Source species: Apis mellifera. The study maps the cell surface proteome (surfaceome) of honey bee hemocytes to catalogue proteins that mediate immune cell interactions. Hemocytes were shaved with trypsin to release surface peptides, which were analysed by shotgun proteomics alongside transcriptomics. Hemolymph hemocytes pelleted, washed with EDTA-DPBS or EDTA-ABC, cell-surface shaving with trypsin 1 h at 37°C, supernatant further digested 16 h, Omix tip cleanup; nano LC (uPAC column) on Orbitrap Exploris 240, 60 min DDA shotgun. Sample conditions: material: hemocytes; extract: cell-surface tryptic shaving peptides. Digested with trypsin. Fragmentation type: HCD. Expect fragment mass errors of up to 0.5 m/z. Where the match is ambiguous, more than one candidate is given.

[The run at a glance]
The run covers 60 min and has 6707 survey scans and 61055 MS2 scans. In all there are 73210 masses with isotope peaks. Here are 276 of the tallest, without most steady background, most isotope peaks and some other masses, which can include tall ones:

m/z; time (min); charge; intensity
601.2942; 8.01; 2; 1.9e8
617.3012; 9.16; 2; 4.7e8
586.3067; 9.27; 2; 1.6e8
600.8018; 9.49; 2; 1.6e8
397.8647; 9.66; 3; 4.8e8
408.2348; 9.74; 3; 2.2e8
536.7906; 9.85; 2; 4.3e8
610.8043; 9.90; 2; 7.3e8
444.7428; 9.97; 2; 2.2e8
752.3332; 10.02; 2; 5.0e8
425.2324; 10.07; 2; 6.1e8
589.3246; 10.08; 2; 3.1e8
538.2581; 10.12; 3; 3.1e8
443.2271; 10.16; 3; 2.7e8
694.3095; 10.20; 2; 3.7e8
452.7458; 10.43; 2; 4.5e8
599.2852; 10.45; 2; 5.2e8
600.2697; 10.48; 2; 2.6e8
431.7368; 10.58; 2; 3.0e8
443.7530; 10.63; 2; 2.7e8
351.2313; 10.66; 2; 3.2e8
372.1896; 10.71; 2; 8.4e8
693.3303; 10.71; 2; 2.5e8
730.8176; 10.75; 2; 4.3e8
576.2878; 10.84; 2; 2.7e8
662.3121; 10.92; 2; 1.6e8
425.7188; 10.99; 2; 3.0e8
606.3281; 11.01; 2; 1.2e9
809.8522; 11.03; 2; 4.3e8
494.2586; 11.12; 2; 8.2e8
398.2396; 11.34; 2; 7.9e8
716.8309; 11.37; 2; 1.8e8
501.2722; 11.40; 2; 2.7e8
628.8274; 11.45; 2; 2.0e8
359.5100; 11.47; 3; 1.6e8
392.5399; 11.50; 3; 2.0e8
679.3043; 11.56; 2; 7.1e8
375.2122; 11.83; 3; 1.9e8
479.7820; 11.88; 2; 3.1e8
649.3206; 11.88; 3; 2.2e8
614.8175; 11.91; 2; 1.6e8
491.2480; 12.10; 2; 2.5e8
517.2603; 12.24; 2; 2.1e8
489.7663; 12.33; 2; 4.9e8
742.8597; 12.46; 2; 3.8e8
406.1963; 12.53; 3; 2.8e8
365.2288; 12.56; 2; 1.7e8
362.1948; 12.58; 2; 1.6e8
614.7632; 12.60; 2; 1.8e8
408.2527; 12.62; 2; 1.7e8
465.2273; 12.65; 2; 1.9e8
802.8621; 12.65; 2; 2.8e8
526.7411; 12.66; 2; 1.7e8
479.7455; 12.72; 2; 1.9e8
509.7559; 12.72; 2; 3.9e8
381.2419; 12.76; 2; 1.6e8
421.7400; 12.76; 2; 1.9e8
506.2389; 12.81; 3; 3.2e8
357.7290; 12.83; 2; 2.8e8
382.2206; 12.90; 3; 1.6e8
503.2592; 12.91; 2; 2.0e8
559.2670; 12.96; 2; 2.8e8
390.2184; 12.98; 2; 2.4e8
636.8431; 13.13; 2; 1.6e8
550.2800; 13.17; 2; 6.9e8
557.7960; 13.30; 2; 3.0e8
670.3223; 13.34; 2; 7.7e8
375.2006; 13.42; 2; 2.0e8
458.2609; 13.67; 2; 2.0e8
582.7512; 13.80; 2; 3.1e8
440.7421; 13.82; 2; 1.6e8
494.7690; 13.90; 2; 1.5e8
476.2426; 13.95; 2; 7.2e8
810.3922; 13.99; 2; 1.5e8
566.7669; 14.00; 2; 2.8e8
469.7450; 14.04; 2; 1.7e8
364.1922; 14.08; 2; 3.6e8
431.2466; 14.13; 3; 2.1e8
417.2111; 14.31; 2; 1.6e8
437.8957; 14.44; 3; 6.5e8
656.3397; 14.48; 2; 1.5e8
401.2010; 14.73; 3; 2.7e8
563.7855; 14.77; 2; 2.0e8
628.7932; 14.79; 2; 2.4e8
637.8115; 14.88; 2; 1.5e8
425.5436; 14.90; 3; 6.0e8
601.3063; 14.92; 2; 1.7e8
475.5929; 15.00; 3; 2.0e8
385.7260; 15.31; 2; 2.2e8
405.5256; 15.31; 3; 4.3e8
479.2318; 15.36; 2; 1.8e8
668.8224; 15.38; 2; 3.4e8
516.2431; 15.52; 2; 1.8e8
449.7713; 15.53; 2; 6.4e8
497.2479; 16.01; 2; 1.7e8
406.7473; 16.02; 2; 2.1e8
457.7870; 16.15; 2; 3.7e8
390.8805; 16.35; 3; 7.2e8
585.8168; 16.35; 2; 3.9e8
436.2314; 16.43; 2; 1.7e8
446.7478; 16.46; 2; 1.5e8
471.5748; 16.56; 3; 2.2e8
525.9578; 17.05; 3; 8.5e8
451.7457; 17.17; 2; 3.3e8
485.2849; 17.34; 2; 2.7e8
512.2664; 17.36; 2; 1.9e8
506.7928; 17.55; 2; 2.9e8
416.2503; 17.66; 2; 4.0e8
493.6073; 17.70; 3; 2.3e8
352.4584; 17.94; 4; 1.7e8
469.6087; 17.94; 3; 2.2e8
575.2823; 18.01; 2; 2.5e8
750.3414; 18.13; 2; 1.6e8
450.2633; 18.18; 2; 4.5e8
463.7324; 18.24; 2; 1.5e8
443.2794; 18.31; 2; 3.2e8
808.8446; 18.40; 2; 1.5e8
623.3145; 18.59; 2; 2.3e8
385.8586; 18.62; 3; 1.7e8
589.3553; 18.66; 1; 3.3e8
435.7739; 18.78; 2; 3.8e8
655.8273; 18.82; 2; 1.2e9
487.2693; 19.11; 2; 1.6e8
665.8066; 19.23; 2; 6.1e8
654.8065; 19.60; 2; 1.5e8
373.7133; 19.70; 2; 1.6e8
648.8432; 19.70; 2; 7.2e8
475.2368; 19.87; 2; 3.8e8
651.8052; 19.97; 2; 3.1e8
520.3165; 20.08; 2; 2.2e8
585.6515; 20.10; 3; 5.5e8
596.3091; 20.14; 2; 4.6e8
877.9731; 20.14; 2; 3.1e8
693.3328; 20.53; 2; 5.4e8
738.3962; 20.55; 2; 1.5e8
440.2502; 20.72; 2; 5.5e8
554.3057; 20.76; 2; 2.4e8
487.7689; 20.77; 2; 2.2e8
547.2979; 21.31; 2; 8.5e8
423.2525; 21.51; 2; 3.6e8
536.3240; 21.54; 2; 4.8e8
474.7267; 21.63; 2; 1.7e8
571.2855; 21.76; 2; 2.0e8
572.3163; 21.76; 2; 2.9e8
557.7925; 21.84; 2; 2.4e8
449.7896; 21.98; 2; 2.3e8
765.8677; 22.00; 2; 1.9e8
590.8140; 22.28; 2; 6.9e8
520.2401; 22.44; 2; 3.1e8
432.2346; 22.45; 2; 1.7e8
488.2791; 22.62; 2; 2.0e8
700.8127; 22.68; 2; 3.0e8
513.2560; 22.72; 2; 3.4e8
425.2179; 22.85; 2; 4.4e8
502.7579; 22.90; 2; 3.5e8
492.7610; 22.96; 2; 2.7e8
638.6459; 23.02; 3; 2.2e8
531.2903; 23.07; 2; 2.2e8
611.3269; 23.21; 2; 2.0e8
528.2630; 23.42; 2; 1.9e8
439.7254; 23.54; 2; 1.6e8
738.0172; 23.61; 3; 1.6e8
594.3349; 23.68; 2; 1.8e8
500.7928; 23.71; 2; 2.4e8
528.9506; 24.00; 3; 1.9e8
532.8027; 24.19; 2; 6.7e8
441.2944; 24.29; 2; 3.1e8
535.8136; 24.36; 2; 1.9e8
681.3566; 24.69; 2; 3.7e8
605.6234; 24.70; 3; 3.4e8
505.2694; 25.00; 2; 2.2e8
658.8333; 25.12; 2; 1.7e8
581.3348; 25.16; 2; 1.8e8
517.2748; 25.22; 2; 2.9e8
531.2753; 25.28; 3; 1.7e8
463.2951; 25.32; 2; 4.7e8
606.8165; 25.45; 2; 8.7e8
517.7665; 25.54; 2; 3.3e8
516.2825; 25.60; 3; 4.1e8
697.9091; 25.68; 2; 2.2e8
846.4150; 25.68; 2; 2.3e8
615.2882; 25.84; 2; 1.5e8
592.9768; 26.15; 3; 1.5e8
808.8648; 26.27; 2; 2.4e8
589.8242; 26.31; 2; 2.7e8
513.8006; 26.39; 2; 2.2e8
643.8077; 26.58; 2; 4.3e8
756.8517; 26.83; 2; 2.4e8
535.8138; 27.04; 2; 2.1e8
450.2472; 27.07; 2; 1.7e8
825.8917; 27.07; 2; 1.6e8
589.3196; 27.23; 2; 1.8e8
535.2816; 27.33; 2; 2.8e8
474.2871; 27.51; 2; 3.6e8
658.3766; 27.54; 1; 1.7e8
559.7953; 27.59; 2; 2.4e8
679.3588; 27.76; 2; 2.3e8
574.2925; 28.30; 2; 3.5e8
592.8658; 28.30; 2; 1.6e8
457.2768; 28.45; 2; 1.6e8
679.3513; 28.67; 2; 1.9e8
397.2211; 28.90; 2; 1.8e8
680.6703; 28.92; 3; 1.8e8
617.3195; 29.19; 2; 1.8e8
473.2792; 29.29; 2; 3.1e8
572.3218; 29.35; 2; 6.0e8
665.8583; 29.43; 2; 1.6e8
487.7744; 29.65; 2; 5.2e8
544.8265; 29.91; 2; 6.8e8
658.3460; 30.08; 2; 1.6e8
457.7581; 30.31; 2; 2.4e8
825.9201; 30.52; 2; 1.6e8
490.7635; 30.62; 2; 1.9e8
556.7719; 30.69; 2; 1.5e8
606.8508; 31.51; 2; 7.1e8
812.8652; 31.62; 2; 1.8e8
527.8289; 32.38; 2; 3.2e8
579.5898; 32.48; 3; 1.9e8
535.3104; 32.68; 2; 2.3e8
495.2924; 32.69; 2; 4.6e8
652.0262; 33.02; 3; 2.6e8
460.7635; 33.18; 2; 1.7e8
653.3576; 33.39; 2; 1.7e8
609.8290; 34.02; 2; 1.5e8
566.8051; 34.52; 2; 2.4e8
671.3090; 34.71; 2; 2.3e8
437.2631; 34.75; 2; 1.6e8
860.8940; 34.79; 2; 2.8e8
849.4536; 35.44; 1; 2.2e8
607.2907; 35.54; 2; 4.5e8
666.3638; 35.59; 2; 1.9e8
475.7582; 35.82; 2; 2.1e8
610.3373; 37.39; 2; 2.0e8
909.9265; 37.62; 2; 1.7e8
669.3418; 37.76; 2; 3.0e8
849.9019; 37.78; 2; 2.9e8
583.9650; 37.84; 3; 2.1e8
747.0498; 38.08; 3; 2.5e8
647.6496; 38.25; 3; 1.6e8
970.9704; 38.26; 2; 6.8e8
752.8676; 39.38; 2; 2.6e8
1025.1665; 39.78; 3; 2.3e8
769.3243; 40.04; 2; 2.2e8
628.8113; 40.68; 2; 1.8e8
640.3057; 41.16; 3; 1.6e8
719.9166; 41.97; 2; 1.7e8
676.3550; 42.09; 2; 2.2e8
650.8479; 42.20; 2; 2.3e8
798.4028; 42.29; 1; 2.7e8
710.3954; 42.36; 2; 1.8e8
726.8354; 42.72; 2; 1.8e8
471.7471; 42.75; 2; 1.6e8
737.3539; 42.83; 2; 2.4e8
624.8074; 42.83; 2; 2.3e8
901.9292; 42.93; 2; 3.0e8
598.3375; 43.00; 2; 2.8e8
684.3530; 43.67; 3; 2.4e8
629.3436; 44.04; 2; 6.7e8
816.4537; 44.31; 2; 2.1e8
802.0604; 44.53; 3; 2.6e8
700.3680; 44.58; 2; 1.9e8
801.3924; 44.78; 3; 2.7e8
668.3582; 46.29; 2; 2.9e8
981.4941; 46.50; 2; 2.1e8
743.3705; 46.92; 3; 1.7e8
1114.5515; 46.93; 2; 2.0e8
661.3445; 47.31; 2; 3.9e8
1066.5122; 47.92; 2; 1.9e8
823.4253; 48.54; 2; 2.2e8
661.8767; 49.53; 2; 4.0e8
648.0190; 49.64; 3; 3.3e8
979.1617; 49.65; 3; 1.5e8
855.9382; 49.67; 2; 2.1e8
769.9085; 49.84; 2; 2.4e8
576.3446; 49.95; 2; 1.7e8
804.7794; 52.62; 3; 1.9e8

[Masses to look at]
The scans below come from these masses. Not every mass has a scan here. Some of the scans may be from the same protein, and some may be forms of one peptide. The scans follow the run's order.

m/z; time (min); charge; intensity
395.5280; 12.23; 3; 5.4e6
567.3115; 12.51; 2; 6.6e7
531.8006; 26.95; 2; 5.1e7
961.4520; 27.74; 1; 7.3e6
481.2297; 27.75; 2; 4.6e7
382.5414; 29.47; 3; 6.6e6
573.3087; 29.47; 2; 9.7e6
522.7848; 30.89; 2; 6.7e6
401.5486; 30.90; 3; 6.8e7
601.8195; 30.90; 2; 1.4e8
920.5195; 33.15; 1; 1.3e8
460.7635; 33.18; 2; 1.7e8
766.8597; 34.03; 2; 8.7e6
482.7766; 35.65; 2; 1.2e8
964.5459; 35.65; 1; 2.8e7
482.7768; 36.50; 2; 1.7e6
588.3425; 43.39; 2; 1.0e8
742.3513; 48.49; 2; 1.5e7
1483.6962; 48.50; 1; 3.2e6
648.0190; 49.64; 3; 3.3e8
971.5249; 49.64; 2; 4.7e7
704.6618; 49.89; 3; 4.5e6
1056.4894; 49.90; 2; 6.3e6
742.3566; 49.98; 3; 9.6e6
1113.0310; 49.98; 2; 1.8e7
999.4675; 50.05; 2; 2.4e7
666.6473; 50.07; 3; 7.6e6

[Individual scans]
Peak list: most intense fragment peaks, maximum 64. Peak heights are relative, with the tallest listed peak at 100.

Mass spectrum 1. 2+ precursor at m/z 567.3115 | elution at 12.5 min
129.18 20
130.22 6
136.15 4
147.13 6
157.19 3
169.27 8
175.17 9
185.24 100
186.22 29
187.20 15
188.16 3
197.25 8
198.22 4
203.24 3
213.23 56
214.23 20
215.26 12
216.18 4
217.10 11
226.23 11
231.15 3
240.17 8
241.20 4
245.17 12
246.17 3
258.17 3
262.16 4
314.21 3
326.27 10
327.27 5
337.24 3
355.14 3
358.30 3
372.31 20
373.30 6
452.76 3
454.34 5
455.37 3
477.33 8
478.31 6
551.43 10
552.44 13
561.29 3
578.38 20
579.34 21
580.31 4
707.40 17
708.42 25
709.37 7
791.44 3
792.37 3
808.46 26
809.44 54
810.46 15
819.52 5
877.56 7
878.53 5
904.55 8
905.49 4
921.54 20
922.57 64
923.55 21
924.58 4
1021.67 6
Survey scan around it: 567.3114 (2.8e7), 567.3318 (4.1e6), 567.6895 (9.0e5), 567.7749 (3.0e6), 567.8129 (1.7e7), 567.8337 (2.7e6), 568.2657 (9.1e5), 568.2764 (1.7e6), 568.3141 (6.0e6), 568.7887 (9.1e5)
Putative IDs:
#1 LVLTETSQSR	near certain
Protein: Chitinase-like protein EN03 isoform X1 (LOC413324, A0A7M7IRR6)
Marked peaks:
mz,ion
157.19,y1-18
175.17,y1
185.24,a2
213.23,b2
245.17,y2-17
262.16,y2
326.27,b3
372.31,y3-18
477.33,y4
561.29,y5-17
578.38,y5
707.40,y6
791.44,y7-17
808.46,y7
904.55,y8-17
905.49,y8-17 isotope
921.54,y8

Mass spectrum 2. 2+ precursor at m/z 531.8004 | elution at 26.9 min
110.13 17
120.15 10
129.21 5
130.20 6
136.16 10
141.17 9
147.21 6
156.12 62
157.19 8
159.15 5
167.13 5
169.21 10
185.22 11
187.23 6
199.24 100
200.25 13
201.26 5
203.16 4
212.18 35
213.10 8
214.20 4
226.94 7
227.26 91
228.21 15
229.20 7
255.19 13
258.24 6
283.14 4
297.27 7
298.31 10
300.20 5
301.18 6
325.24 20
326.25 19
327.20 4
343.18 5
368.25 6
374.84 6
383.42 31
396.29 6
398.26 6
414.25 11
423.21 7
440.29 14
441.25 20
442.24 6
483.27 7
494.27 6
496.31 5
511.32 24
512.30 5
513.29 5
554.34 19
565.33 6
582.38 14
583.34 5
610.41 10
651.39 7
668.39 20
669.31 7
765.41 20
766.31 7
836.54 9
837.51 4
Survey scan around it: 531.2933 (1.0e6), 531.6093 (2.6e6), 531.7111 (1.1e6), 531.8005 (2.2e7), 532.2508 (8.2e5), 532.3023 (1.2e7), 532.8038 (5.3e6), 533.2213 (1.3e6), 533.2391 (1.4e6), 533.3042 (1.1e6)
Putative IDs:
#1 LLAPNIDAVH	near certain
Protein: Chitinase-like protein EN03 isoform X1 (LOC413324, A0A7M7IRR6)
Marked peaks:
mz,ion
110.13,immonium H
156.12,y1
199.24,a2
227.26,b2
255.19,y2
298.31,b3
326.25,y3
383.42,y7^2+
423.21,y4-18
441.25,y4
442.24,y4 isotope
554.34,y5
651.39,y6-17
668.39,y6
669.31,y6 isotope
765.41,y7
766.31,y7 isotope
836.54,y8
837.51,y8 isotope

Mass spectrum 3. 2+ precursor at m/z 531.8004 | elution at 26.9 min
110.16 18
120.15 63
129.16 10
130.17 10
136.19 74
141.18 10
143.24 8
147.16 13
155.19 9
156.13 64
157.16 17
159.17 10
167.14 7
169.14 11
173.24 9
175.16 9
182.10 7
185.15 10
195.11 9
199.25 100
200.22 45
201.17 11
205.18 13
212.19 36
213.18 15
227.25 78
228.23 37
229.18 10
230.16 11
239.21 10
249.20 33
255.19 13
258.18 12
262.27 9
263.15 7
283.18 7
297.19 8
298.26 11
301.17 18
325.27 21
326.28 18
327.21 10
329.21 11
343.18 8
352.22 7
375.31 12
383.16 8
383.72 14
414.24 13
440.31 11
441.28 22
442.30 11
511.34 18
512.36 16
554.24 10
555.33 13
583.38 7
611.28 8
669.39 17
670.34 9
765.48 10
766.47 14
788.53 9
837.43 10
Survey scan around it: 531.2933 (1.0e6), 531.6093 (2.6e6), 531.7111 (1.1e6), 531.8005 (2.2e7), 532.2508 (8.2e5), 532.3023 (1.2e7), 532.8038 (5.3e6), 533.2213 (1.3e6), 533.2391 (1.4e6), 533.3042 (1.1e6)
The same precursor as scan 2 and at about the same time. Recurring here: that scan's b3, y1, y2, y3, y4, y5, y7 and y7^2+.
Putative IDs:
#1 LLAPNIDAVH	near certain
Protein: Chitinase-like protein EN03 isoform X1 (LOC413324, A0A7M7IRR6)
Marked peaks:
mz,ion
110.16,immonium H
156.13,y1
199.25,a2
227.25,b2
255.19,y2
298.26,b3
326.28,y3
383.16,y7^2+
441.28,y4
554.24,y5
765.48,y7

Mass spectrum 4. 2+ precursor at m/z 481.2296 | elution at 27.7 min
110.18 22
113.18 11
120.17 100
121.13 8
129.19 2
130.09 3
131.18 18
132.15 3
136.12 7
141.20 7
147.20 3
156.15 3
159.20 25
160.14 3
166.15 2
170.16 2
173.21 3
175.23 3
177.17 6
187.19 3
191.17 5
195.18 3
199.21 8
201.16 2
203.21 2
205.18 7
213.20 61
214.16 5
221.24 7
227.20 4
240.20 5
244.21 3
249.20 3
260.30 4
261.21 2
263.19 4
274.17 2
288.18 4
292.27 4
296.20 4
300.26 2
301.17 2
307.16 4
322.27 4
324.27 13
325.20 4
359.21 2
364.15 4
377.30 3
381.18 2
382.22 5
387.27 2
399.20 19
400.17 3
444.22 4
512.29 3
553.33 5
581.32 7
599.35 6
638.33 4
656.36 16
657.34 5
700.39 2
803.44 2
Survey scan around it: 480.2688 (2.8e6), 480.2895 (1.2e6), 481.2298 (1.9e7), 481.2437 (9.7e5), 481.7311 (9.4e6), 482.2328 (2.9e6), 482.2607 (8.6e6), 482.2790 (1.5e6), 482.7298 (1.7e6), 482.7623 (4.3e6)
Putative IDs:
#1 GTFGSIWHG	near certain
Protein: Chitinase-like protein EN03 isoform X1 (LOC413324, A0A7M7IRR6)
Marked peaks:
mz,ion
110.18,immonium H
120.17,immonium F
131.18,a2
141.20,b2-18
195.18,y2-18
213.20,y2
288.18,b3-18
381.18,y3-18
399.20,y3
400.17,y3 isotope
512.29,y4
581.32,y5-18
599.35,y5
638.33,y6-18
656.36,y6
657.34,y6 isotope
803.44,y7

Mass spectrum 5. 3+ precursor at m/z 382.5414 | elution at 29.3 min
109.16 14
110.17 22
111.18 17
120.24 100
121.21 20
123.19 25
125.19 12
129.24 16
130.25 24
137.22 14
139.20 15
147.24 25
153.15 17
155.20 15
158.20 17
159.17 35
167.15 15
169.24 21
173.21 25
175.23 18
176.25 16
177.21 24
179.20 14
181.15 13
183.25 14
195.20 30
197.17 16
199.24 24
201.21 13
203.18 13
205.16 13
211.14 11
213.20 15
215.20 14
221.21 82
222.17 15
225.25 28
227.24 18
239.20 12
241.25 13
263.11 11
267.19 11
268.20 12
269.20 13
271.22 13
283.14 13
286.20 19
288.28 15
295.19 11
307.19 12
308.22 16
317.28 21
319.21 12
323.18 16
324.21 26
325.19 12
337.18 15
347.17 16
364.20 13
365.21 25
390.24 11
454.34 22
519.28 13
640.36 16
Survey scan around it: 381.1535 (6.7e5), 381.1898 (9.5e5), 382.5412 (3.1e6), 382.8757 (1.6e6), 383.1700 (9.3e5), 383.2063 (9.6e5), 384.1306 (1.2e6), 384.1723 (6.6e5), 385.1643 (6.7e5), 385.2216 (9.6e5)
Putative IDs:
#1 TFGSIWHGIK	very likely
Protein: Chitinase-like protein EN03 isoform X1 (LOC413324, A0A7M7IRR6)
Marked peaks:
mz,ion
110.17,immonium H
120.24,immonium F
147.24,y1
159.17,immonium W
221.21,a2
317.28,y3
454.34,y4
640.36,y5

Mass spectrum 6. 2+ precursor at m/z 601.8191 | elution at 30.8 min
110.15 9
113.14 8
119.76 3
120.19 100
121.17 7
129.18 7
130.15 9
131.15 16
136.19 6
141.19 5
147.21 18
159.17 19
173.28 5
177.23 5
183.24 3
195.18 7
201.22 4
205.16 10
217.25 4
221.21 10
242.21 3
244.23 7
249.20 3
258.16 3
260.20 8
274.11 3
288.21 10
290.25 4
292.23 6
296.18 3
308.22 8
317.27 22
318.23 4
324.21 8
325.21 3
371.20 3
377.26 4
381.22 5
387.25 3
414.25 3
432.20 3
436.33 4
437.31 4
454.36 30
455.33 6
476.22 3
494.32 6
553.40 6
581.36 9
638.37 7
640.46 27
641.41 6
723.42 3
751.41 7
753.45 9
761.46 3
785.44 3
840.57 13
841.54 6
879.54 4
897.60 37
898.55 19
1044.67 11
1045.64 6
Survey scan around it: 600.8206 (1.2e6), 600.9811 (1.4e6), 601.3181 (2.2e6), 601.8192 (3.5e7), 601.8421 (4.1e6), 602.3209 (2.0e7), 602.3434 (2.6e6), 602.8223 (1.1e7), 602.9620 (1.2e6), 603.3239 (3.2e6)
Against scan 5, the neutral mass is about 57.02 Da heavier. Recurring here: scan 5's y1, y3, y4 and y5.
Putative IDs:
#1 GTFGSIWHGIK	near certain
Protein: Chitinase-like protein EN03 isoform X1 (LOC413324, A0A7M7IRR6)
Marked peaks:
mz,ion
110.15,immonium H
120.19,immonium F
129.18,y1-18
130.15,y1-17
131.15,a2
141.19,b2-18
147.21,y1
242.21,y2-18
260.20,y2
288.21,b3-18
317.27,y3
432.20,b5-18
436.33,y4-18
454.36,y4
455.33,y4 isotope
640.46,y5
641.41,y5 isotope
753.45,y6
840.57,y7
841.54,y7 isotope
879.54,y8-18
897.60,y8
898.55,y8 isotope
1044.67,y9
1045.64,y9 isotope

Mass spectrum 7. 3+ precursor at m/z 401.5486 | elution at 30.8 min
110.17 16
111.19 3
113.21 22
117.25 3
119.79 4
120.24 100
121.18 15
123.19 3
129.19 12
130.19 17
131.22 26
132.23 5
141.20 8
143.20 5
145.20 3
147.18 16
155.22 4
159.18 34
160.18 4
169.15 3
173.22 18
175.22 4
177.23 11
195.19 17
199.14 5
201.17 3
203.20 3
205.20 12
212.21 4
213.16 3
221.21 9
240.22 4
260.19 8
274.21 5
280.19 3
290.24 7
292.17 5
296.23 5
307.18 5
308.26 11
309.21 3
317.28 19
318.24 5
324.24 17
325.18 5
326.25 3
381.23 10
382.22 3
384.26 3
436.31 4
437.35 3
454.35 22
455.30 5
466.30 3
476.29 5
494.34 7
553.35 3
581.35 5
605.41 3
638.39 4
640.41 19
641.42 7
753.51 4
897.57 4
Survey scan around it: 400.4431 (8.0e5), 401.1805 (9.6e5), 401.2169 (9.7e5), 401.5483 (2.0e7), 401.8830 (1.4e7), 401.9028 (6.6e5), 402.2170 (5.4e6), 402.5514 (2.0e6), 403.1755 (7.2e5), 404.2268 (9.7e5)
The same neutral mass as scan 6, at another charge and at about the same time. Recurring here: scan 6's y1, y2, y3, y4, y5, y6 and y8.
Putative IDs:
#1 GTFGSIWHGIK	near certain
Protein: Chitinase-like protein EN03 isoform X1 (LOC413324, A0A7M7IRR6)
Marked peaks:
mz,ion
110.17,immonium H
120.24,immonium F
129.19,y1-18
130.19,y1-17
141.20,b2-18
147.18,y1
260.19,y2
317.28,y3
436.31,y4-18
454.35,y4
455.30,y4 isotope
640.41,y5
641.42,y5 isotope
753.51,y6
897.57,y8

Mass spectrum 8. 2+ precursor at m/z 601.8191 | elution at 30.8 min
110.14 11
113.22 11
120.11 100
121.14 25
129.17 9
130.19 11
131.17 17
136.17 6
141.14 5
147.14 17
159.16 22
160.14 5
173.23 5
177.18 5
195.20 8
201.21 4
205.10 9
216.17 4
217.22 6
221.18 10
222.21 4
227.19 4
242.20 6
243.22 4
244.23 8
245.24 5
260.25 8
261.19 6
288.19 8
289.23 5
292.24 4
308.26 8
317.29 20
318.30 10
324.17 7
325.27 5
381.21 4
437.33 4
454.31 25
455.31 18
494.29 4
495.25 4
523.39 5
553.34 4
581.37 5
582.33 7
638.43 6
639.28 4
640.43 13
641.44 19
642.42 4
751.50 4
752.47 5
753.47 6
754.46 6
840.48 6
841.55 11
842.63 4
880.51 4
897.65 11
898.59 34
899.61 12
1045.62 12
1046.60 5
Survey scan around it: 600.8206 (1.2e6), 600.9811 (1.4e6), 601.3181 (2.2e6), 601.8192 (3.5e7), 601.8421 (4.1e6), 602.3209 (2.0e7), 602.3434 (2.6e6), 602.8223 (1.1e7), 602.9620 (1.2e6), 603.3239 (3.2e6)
The same precursor as scan 6 and at about the same time. The peaks in common include that scan's y1, y2, y3, y4, y5, y6, y7 and y8.
Putative IDs:
#1 GTFGSIWHGIK	near certain
Protein: Chitinase-like protein EN03 isoform X1 (LOC413324, A0A7M7IRR6)
Marked peaks:
mz,ion
110.14,immonium H
120.11,immonium F
129.17,y1-18
130.19,y1-17
131.17,a2
141.14,b2-18
147.14,y1
242.20,y2-18
260.25,y2
288.19,b3-18
317.29,y3
437.33,y4-17
454.31,y4
640.43,y5
753.47,y6
840.48,y7
880.51,y8-17
897.65,y8

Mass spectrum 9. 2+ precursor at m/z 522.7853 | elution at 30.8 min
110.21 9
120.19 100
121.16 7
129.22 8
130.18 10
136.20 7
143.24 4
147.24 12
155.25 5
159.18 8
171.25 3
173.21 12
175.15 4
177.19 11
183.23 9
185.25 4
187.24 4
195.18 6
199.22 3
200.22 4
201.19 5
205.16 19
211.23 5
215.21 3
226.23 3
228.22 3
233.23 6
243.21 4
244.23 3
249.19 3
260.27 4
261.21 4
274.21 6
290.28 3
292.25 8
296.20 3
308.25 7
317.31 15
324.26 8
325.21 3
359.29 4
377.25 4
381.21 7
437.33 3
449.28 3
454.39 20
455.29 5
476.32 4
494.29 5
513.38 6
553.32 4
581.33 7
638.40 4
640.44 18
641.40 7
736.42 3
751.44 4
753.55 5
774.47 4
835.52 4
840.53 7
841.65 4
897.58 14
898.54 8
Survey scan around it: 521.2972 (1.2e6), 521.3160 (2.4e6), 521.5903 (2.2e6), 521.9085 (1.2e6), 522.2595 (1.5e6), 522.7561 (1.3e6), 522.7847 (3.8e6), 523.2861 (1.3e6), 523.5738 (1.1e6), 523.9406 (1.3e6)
Compared with scan 5, this peptide measures about 101.05 Da lighter. Shared peaks include that scan's y1, y3, y4 and y5.
Putative IDs:
#1 FGSIWHGIK	near certain
Protein: Chitinase-like protein EN03 isoform X1 (LOC413324, A0A7M7IRR6)
Marked peaks:
mz,ion
110.21,immonium H
129.22,y1-18
130.18,y1-17
147.24,y1
159.18,immonium W
177.19,a2
187.24,b2-18
205.16,b2
243.21,y2-17
260.27,y2
274.21,b3-18
292.25,b3
317.31,y3
437.33,y4-17
454.39,y4
455.29,y4 isotope
640.44,y5
641.40,y5 isotope
753.55,y6
840.53,y7
841.65,y7 isotope
897.58,y8
898.54,b8

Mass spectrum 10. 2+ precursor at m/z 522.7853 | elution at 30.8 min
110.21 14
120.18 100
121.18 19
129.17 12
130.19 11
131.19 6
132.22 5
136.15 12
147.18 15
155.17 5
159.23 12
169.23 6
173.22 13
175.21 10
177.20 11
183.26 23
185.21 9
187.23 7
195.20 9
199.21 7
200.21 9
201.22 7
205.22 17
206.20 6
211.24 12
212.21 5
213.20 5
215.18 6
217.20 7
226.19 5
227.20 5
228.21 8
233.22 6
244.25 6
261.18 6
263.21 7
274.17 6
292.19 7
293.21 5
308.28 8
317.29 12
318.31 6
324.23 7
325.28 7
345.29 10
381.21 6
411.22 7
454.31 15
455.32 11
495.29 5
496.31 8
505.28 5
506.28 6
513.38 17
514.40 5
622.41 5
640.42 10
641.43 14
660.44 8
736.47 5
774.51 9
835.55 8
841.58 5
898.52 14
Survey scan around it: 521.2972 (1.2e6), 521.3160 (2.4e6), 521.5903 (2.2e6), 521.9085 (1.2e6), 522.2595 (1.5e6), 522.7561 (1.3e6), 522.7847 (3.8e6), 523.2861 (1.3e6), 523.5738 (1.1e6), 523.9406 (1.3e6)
Same precursor as scan 9 and at about the same time. Shared peaks include that scan's b2, b3, b8, y1, y3, y4 and y5.
Putative IDs:
#1 FGSIWHGIK	near certain
Protein: Chitinase-like protein EN03 isoform X1 (LOC413324, A0A7M7IRR6)
Marked peaks:
mz,ion
110.21,immonium H
129.17,y1-18
147.18,y1
159.23,immonium W
177.20,a2
187.23,b2-18
205.22,b2
274.17,b3-18
292.19,b3
317.29,y3
454.31,y4
622.41,y5-18
640.42,y5
736.47,y6-17
898.52,b8

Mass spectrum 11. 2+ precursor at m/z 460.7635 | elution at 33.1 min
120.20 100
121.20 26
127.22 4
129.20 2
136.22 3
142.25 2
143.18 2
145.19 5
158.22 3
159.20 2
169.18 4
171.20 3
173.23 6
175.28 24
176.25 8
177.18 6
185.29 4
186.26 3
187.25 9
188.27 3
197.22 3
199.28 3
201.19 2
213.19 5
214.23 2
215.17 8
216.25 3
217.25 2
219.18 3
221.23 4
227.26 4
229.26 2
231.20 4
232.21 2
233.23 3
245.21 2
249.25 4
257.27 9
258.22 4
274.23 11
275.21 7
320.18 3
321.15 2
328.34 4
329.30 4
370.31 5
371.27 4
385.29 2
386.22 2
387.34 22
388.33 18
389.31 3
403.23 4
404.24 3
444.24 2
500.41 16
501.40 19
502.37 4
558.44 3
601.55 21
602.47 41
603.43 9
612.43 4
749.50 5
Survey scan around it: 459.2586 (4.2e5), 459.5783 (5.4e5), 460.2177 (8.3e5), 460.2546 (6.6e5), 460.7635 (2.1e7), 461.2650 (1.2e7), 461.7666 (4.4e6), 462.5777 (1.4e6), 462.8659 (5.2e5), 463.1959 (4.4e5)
Putative IDs:
#1 DGFTILVR	near certain
Protein: Chitinase-like protein EN03 isoform X1 (LOC413324, A0A7M7IRR6)
Marked peaks:
mz,ion
120.20,immonium F
145.19,a2
158.22,y1-17
173.23,b2
175.28,y1
257.27,y2-17
274.23,y2
320.18,b3
370.31,y3-17
387.34,y3
403.23,b4-18
500.41,y4
601.55,y5

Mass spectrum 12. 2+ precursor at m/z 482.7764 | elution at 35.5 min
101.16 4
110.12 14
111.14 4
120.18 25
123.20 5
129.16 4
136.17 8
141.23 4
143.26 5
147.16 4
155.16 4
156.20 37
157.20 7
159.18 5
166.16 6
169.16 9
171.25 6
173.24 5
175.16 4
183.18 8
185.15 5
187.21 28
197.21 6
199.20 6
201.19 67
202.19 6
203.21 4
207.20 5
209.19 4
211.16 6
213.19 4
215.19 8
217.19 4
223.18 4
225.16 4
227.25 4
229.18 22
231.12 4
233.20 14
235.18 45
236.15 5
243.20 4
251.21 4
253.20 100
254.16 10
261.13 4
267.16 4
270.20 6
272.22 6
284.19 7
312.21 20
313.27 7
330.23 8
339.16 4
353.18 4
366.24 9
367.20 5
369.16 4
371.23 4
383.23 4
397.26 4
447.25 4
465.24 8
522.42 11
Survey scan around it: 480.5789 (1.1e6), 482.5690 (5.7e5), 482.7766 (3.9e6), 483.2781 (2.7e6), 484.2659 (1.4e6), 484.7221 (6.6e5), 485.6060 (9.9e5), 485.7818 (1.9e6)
Putative IDs:
#1 DLTIGVLPH	near certain
Protein: Chitinase-like protein EN03 isoform X1 (LOC413324, A0A7M7IRR6)
Marked peaks:
mz,ion
110.12,immonium H
156.20,y1
201.19,a2
211.16,b2-18
229.18,b2
233.20,y4^2+
235.18,y2-18
253.20,y2
312.21,b3-18
330.23,b3
366.24,y3
522.42,y5

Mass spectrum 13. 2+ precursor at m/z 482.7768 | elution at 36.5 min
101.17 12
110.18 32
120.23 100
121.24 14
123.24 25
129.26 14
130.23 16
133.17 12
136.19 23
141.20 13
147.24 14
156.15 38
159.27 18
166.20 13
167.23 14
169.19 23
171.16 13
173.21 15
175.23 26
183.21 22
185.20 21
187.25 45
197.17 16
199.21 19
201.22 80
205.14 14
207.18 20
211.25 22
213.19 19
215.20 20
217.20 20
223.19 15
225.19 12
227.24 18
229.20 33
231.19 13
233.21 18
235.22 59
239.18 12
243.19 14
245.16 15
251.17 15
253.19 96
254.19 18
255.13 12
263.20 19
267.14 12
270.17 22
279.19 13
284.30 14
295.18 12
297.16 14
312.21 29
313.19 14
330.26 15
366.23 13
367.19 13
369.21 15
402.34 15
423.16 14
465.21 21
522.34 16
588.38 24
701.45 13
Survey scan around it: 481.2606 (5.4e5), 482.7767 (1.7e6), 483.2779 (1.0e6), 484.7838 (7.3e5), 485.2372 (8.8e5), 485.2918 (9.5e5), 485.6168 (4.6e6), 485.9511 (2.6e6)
The same precursor as scan 12. Recurring here: scan 12's b2, b3, y1, y2, y3 and y5.
Putative IDs:
#1 DLTIGVLPH	near certain
Protein: Chitinase-like protein EN03 isoform X1 (LOC413324, A0A7M7IRR6)
Marked peaks:
mz,ion
110.18,immonium H
156.15,y1
201.22,a2
211.25,b2-18
229.20,b2
235.22,y2-18
253.19,y2
312.21,b3-18
330.26,b3
366.23,y3
465.21,y4
522.34,y5

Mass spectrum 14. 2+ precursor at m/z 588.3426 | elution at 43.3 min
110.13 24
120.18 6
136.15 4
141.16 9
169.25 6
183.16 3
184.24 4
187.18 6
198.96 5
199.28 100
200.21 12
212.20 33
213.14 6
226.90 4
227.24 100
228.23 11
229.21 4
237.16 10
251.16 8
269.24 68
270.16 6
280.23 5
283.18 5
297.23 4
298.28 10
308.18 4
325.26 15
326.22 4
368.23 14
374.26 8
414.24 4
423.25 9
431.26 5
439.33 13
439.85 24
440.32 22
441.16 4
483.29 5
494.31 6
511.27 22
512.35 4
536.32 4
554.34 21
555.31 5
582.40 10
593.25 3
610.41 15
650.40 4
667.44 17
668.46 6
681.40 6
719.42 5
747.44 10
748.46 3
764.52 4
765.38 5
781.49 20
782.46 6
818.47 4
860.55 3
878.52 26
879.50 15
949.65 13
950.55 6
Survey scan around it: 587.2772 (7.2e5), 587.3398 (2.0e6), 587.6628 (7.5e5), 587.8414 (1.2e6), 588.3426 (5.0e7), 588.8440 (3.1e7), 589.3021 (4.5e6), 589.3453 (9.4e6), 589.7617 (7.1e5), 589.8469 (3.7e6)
Relative to scan 2, this peptide measures about 113.08 Da heavier. Recurring here: scan 2's b2 and b3. Moved by the same mass: that scan's y1 to 269.24 (y2 here), y2 to 368.23 (y3 here), y3 to 439.33 (y4 here), y4 to 554.34 (y5 here), y5 to 667.44 (y6 here).
Putative IDs:
#1 LLAPNIDAVHL	near certain
Protein: Chitinase-like protein EN03 isoform X1 (LOC413324, A0A7M7IRR6)
Marked peaks:
mz,ion
110.13,immonium H
199.28,a2
227.24,b2
251.16,y2-18
269.24,y2
280.23,b3-18
298.28,b3
325.26,y6-18^2+
368.23,y3
439.33,y4
439.85,y8^2+
536.32,y5-18
554.34,y5
555.31,y5 isotope
667.44,y6
668.46,y6 isotope
719.42,b7-18
764.52,y7-17
781.49,y7
782.46,y7 isotope
860.55,y8-18
878.52,y8
879.50,y8 isotope
949.65,y9
950.55,y9 isotope

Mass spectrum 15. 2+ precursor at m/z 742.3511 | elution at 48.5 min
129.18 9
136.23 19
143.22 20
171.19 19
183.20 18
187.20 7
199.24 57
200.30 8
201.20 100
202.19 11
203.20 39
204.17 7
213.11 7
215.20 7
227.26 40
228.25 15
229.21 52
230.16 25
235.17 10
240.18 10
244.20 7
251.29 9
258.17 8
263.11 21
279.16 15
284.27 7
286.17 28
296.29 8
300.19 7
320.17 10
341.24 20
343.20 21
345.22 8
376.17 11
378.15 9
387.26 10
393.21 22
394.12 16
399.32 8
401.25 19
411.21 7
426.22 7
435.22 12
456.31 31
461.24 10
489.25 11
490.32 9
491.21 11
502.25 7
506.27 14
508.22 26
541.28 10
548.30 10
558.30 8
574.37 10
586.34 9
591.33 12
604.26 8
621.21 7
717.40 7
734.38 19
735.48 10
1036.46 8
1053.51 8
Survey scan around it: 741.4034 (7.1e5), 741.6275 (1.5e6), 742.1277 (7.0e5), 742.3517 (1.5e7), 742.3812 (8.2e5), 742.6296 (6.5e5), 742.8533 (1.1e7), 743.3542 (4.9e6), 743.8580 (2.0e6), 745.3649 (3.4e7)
Putative IDs:
#1 LLNDYDFDGIDLA	near certain
Protein: Chitinase-like protein EN03 isoform X1 (LOC413324, A0A7M7IRR6)
Marked peaks:
mz,ion
136.23,immonium Y
199.24,a2
203.20,y2
227.26,b2
300.19,y3-18
341.24,b3
456.31,b4
591.33,a5
717.40,b6-17
734.38,b6
735.48,b6 isotope
1036.46,b9-17
1053.51,b9

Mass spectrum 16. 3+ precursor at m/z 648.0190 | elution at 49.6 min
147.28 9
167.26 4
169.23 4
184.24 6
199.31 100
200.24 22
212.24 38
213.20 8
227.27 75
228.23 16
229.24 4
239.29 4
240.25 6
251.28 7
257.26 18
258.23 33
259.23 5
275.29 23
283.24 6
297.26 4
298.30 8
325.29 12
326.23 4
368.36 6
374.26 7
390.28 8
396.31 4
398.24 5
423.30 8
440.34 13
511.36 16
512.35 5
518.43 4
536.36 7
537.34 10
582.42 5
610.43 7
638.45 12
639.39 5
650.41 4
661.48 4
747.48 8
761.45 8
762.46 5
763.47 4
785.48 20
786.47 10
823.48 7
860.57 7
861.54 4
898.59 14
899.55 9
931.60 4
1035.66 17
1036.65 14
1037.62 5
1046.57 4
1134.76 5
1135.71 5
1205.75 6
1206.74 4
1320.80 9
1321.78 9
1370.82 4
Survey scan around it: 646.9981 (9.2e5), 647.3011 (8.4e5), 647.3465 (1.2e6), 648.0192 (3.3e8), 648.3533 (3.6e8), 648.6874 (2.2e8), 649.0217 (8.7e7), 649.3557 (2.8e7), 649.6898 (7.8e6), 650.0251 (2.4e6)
Against scan 14, the neutral mass is about 766.36 Da heavier. Recurring here: scan 14's b2 and b3. Moved by the same mass: scan 14's y2 to 1035.66 (y8 here), y3 to 1134.76 (y9 here), y4 to 1205.75 (y10 here), y5 to 1320.80 (y11 here).
Putative IDs:
#1 LLAPNIDAVHLFTFDQK	near certain
Protein: Chitinase-like protein EN03 isoform X1 (LOC413324, A0A7M7IRR6)
Marked peaks:
mz,ion
147.28,y1
199.31,a2
227.27,b2
257.26,y2-18
258.23,y2-17
275.29,y2
298.30,b3
390.28,y3
518.43,y8^2+
537.34,y4
638.45,y5
639.39,y5 isotope
785.48,y6
786.47,y6 isotope
898.59,y7
899.55,y7 isotope
1035.66,y8
1036.65,y8 isotope
1134.76,y9
1205.75,y10
1206.74,y10 isotope
1320.80,y11
1321.78,y11 isotope

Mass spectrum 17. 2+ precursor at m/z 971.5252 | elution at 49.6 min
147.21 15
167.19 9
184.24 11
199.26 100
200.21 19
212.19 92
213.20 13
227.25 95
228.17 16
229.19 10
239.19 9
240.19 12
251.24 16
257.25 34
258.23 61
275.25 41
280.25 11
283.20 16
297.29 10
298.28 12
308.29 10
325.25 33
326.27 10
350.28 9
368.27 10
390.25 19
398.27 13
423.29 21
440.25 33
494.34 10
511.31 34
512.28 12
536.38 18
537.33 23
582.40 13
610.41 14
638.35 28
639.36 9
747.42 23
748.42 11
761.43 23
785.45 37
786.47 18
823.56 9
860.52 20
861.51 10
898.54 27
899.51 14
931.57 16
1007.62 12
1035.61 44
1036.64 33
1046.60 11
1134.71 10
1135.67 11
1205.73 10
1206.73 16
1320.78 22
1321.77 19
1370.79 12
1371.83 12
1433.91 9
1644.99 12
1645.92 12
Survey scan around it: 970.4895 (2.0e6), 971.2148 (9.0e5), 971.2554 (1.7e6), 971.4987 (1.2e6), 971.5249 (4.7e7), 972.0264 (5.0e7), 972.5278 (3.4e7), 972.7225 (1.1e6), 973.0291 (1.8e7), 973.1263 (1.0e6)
The same neutral mass as scan 16, at another charge and at about the same time. Recurring here: that scan's y4, y5, y6, y7, y8, y9, y10 and y11.
Putative IDs:
#1 LLAPNIDAVHLFTFDQK	near certain
Protein: Chitinase-like protein EN03 isoform X1 (LOC413324, A0A7M7IRR6)
Marked peaks:
mz,ion
147.21,y1
199.26,a2
227.25,b2
257.25,y2-18
258.23,y2-17
275.25,y2
280.25,b3-18
298.28,b3
390.25,y3
537.33,y4
638.35,y5
639.36,y5 isotope
785.45,y6
786.47,y6 isotope
898.54,y7
899.51,y7 isotope
1035.61,y8
1036.64,y8 isotope
1134.71,y9
1205.73,y10
1320.78,y11
1321.77,y11 isotope
1433.91,y12
1644.99,y14
1645.92,y14 isotope

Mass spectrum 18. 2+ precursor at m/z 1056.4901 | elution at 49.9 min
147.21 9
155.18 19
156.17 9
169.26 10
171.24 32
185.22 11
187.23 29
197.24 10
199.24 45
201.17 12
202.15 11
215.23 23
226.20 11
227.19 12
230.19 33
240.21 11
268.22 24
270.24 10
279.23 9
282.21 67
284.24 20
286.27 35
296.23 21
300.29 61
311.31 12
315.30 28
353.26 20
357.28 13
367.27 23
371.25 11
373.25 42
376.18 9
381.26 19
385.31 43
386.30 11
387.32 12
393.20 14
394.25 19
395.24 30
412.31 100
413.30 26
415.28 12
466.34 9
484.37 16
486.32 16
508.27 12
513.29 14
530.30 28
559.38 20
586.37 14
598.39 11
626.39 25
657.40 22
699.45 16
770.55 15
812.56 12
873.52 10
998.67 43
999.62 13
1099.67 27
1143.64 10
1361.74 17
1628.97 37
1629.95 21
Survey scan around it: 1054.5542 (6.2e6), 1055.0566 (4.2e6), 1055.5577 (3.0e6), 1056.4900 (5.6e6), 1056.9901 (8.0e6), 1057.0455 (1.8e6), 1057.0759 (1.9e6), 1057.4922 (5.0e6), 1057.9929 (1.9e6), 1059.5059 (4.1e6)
Putative IDs:
#1 NDYDFDGIDLAWQFPPAK	near certain
Protein: Chitinase-like protein EN03 isoform X1 (LOC413324, A0A7M7IRR6)
Marked peaks:
mz,ion
147.21,y1
201.17,y2-17
230.19,b2
315.30,y3
376.18,b3-17
393.20,b3
394.25,y4-18
395.24,y4-17
412.31,y4
413.30,y4 isotope
508.27,b4
559.38,y5
770.55,b6
873.52,y7

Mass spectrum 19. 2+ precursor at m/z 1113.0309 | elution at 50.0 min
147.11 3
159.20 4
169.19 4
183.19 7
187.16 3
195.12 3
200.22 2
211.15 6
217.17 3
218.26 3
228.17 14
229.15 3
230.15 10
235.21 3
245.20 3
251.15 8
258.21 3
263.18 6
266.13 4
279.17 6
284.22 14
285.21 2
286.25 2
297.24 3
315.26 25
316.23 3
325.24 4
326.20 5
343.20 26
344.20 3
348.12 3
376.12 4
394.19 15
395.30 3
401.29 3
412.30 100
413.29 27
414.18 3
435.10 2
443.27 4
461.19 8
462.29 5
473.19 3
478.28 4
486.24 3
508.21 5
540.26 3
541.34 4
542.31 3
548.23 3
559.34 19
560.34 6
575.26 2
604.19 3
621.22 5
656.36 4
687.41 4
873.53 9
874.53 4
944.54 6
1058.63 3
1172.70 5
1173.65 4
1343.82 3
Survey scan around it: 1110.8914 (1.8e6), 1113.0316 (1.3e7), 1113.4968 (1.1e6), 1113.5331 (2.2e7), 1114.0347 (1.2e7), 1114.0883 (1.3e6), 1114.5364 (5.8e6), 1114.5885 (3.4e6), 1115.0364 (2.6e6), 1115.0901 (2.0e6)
Compared with scan 18, the neutral mass is about 113.08 Da heavier. Recurring here: scan 18's y1, y3, y4, y5 and y7. Shifted by that mass: that scan's b2 to 343.20 (b3 here), b4 to 621.22 (b5 here).
Putative IDs:
#1 LNDYDFDGIDLAWQFPPAK	near certain
Protein: Chitinase-like protein EN03 isoform X1 (LOC413324, A0A7M7IRR6)
Marked peaks:
mz,ion
147.11,y1
159.20,immonium W
211.15,b2-17
228.17,b2
297.24,y3-18
315.26,y3
325.24,b3-18
326.20,b3-17
343.20,b3
394.19,y4-18
412.30,y4
413.29,y4 isotope
478.28,a4
541.34,y5-18
559.34,y5
560.34,y5 isotope
604.19,b5-17
621.22,b5
687.41,y6
873.53,y7
874.53,y7 isotope
944.54,y8
1172.70,y10
1173.65,y10 isotope

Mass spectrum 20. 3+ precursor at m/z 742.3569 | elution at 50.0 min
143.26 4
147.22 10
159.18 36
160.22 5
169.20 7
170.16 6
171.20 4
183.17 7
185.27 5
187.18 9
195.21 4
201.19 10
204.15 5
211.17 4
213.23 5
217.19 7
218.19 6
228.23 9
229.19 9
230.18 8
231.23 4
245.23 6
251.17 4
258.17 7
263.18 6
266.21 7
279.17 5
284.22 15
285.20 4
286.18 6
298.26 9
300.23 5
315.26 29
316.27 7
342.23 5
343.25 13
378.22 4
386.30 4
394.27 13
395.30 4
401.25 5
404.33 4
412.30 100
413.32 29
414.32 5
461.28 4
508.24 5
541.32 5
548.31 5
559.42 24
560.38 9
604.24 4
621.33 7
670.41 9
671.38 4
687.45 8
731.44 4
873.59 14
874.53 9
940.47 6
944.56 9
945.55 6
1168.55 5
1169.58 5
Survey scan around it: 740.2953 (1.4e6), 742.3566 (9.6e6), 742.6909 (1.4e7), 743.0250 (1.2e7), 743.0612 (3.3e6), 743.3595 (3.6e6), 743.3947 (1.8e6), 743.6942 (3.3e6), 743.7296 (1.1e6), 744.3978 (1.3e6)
The same neutral mass as scan 19, at another charge and at about the same time. Shared peaks include that scan's b5, y1, y3, y4, y5, y6, y7 and y8.
Putative IDs:
#1 LNDYDFDGIDLAWQFPPAK	near certain
Protein: Chitinase-like protein EN03 isoform X1 (LOC413324, A0A7M7IRR6)
Marked peaks:
mz,ion
147.22,y1
159.18,immonium W
201.19,y2-17
211.17,b2-17
228.23,b2
298.26,y3-17
315.26,y3
343.25,b3
394.27,y4-18
412.30,y4
413.32,y4 isotope
559.42,y5
560.38,y5 isotope
621.33,b5
670.41,y6-17
671.38,y6-17 isotope
687.45,y6
873.59,y7
874.53,y7 isotope
940.47,b8
944.56,y8
945.55,y8 isotope
1168.55,b10
1169.58,b10 isotope

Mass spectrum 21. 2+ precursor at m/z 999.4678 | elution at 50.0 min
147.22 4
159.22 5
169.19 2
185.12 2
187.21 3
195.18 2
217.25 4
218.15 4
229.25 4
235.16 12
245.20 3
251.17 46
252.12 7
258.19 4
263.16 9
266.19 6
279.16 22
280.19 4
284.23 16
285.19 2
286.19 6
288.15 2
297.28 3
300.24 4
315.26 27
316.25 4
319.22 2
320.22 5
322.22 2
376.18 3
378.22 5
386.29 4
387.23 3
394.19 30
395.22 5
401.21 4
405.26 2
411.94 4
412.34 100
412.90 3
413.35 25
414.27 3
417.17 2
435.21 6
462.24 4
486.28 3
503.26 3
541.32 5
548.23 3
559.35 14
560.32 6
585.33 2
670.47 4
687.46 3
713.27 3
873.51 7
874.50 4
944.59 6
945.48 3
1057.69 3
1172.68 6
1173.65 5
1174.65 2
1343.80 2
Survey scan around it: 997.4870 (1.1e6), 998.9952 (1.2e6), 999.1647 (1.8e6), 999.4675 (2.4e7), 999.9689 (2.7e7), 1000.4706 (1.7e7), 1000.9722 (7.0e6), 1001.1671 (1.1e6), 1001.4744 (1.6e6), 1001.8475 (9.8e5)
Against scan 18, the neutral mass is about 114.04 Da lighter. Recurring here: that scan's y1, y3, y4, y5 and y7. Shifted by that mass: scan 18's b3 to 279.16 (b2 here), b4 to 394.19 (b3 here).
Putative IDs:
#1 DYDFDGIDLAWQFPPAK	near certain
Protein: Chitinase-like protein EN03 isoform X1 (LOC413324, A0A7M7IRR6)
Marked peaks:
mz,ion
147.22,y1
159.22,immonium W
251.17,a2
279.16,b2
297.28,y3-18
315.26,y3
376.18,b3-18
394.19,b3
412.34,y4
559.35,y5
560.32,y5 isotope
670.47,y6-17
687.46,y6
713.27,b6
873.51,y7
874.50,y7 isotope
944.59,y8
945.48,y8 isotope
1057.69,y9
1172.68,y10
1173.65,y10 isotope

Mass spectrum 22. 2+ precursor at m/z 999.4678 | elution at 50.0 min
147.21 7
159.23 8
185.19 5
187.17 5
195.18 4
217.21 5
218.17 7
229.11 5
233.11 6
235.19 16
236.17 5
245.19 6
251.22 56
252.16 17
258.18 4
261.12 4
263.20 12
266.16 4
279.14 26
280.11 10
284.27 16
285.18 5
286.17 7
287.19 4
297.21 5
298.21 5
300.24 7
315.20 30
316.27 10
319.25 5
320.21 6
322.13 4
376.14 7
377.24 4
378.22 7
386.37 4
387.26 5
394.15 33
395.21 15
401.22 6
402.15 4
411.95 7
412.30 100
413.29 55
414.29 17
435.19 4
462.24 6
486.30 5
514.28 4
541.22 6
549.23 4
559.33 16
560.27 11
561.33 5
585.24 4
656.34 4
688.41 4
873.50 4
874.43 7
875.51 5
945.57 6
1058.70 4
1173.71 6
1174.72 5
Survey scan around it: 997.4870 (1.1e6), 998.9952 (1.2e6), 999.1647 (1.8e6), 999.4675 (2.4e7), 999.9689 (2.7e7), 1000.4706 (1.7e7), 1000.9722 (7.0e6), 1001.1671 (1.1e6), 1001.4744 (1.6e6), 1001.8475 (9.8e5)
Same precursor as scan 21 and at about the same time. Recurring here: that scan's b2, b3, y1, y3, y4, y5 and y7.
Putative IDs:
#1 DYDFDGIDLAWQFPPAK	near certain
Protein: Chitinase-like protein EN03 isoform X1 (LOC413324, A0A7M7IRR6)
Marked peaks:
mz,ion
147.21,y1
159.23,immonium W
218.17,y2
251.22,a2
261.12,b2-18
279.14,b2
297.21,y3-18
298.21,y3-17
315.20,y3
376.14,b3-18
394.15,b3
412.30,y4
541.22,b4
559.33,y5
656.34,b5
873.50,y7

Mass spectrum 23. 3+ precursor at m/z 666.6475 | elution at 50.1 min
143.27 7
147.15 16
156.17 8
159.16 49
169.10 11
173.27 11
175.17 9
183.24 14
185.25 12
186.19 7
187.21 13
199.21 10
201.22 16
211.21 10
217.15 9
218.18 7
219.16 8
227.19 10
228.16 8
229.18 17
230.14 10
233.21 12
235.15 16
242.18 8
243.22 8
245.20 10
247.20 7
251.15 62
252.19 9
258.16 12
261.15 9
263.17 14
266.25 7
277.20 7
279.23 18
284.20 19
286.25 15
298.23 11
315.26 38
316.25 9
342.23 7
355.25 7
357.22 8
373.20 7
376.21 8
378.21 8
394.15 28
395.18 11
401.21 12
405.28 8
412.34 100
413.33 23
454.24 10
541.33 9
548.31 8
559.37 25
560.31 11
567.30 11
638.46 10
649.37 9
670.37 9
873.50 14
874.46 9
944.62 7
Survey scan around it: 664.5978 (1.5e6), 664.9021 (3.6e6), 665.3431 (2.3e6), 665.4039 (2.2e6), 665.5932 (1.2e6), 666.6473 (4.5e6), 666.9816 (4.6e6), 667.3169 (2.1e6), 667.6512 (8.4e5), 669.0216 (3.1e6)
Same neutral mass as scan 21, in a different charge state and at about the same time. The peaks in common include scan 21's b2, b3, y1, y3, y4, y5, y7 and y8.
Putative IDs:
#1 DYDFDGIDLAWQFPPAK	near certain
Protein: Chitinase-like protein EN03 isoform X1 (LOC413324, A0A7M7IRR6)
Marked peaks:
mz,ion
147.15,y1
159.16,immonium W
251.15,a2
261.15,b2-18
279.23,b2
298.23,y3-17
315.26,y3
376.21,b3-18
394.15,b3
412.34,y4
413.33,y4 isotope
541.33,b4 or y5-18
559.37,y5
560.31,y5 isotope
670.37,y6-17
873.50,y7
874.46,y7 isotope
944.62,y8

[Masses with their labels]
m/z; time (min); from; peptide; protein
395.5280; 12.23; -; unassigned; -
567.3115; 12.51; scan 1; LVLTETSQSR; Chitinase-like protein EN03 isoform X1 (A0A7M7IRR6)
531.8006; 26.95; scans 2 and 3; LLAPNIDAVH; Chitinase-like protein EN03 isoform X1 (A0A7M7IRR6)
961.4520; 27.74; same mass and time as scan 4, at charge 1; GTFGSIWHG; Chitinase-like protein EN03 isoform X1 (A0A7M7IRR6)
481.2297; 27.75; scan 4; GTFGSIWHG; Chitinase-like protein EN03 isoform X1 (A0A7M7IRR6)
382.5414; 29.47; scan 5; TFGSIWHGIK; Chitinase-like protein EN03 isoform X1 (A0A7M7IRR6)
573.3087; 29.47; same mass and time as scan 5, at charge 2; TFGSIWHGIK; Chitinase-like protein EN03 isoform X1 (A0A7M7IRR6)
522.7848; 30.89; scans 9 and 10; FGSIWHGIK; Chitinase-like protein EN03 isoform X1 (A0A7M7IRR6)
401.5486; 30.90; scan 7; GTFGSIWHGIK; Chitinase-like protein EN03 isoform X1 (A0A7M7IRR6)
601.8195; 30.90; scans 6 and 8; GTFGSIWHGIK; Chitinase-like protein EN03 isoform X1 (A0A7M7IRR6)
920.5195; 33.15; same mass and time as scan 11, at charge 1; DGFTILVR; Chitinase-like protein EN03 isoform X1 (A0A7M7IRR6)
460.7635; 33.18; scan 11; DGFTILVR; Chitinase-like protein EN03 isoform X1 (A0A7M7IRR6)
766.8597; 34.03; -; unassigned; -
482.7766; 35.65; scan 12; DLTIGVLPH; Chitinase-like protein EN03 isoform X1 (A0A7M7IRR6)
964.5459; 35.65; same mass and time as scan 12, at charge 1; DLTIGVLPH; Chitinase-like protein EN03 isoform X1 (A0A7M7IRR6)
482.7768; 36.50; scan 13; DLTIGVLPH; Chitinase-like protein EN03 isoform X1 (A0A7M7IRR6)
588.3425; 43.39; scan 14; LLAPNIDAVHL; Chitinase-like protein EN03 isoform X1 (A0A7M7IRR6)
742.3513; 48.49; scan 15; LLNDYDFDGIDLA; Chitinase-like protein EN03 isoform X1 (A0A7M7IRR6)
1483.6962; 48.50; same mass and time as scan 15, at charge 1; LLNDYDFDGIDLA; Chitinase-like protein EN03 isoform X1 (A0A7M7IRR6)
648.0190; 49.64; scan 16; LLAPNIDAVHLFTFDQK; Chitinase-like protein EN03 isoform X1 (A0A7M7IRR6)
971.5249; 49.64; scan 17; LLAPNIDAVHLFTFDQK; Chitinase-like protein EN03 isoform X1 (A0A7M7IRR6)
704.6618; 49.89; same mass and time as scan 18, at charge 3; NDYDFDGIDLAWQFPPAK; Chitinase-like protein EN03 isoform X1 (A0A7M7IRR6)
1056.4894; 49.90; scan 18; NDYDFDGIDLAWQFPPAK; Chitinase-like protein EN03 isoform X1 (A0A7M7IRR6)
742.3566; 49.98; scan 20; LNDYDFDGIDLAWQFPPAK; Chitinase-like protein EN03 isoform X1 (A0A7M7IRR6)
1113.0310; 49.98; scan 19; LNDYDFDGIDLAWQFPPAK; Chitinase-like protein EN03 isoform X1 (A0A7M7IRR6)
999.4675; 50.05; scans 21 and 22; DYDFDGIDLAWQFPPAK; Chitinase-like protein EN03 isoform X1 (A0A7M7IRR6)
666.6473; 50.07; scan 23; DYDFDGIDLAWQFPPAK; Chitinase-like protein EN03 isoform X1 (A0A7M7IRR6)

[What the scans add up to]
- Scans 1, 2, 3, 4, 5, 6, 7, 8, 9, 10, 11, 12, 13, 14, 15, 16, 17, 18, 19, 20, 21, 22 and 23: 14 peptides of Chitinase-like protein EN03 isoform X1 (LOC413324, A0A7M7IRR6). These scans cover residues 127-136, 146-165, 171-181, 199-206, 218-226 and 237-253 of its 444 residues.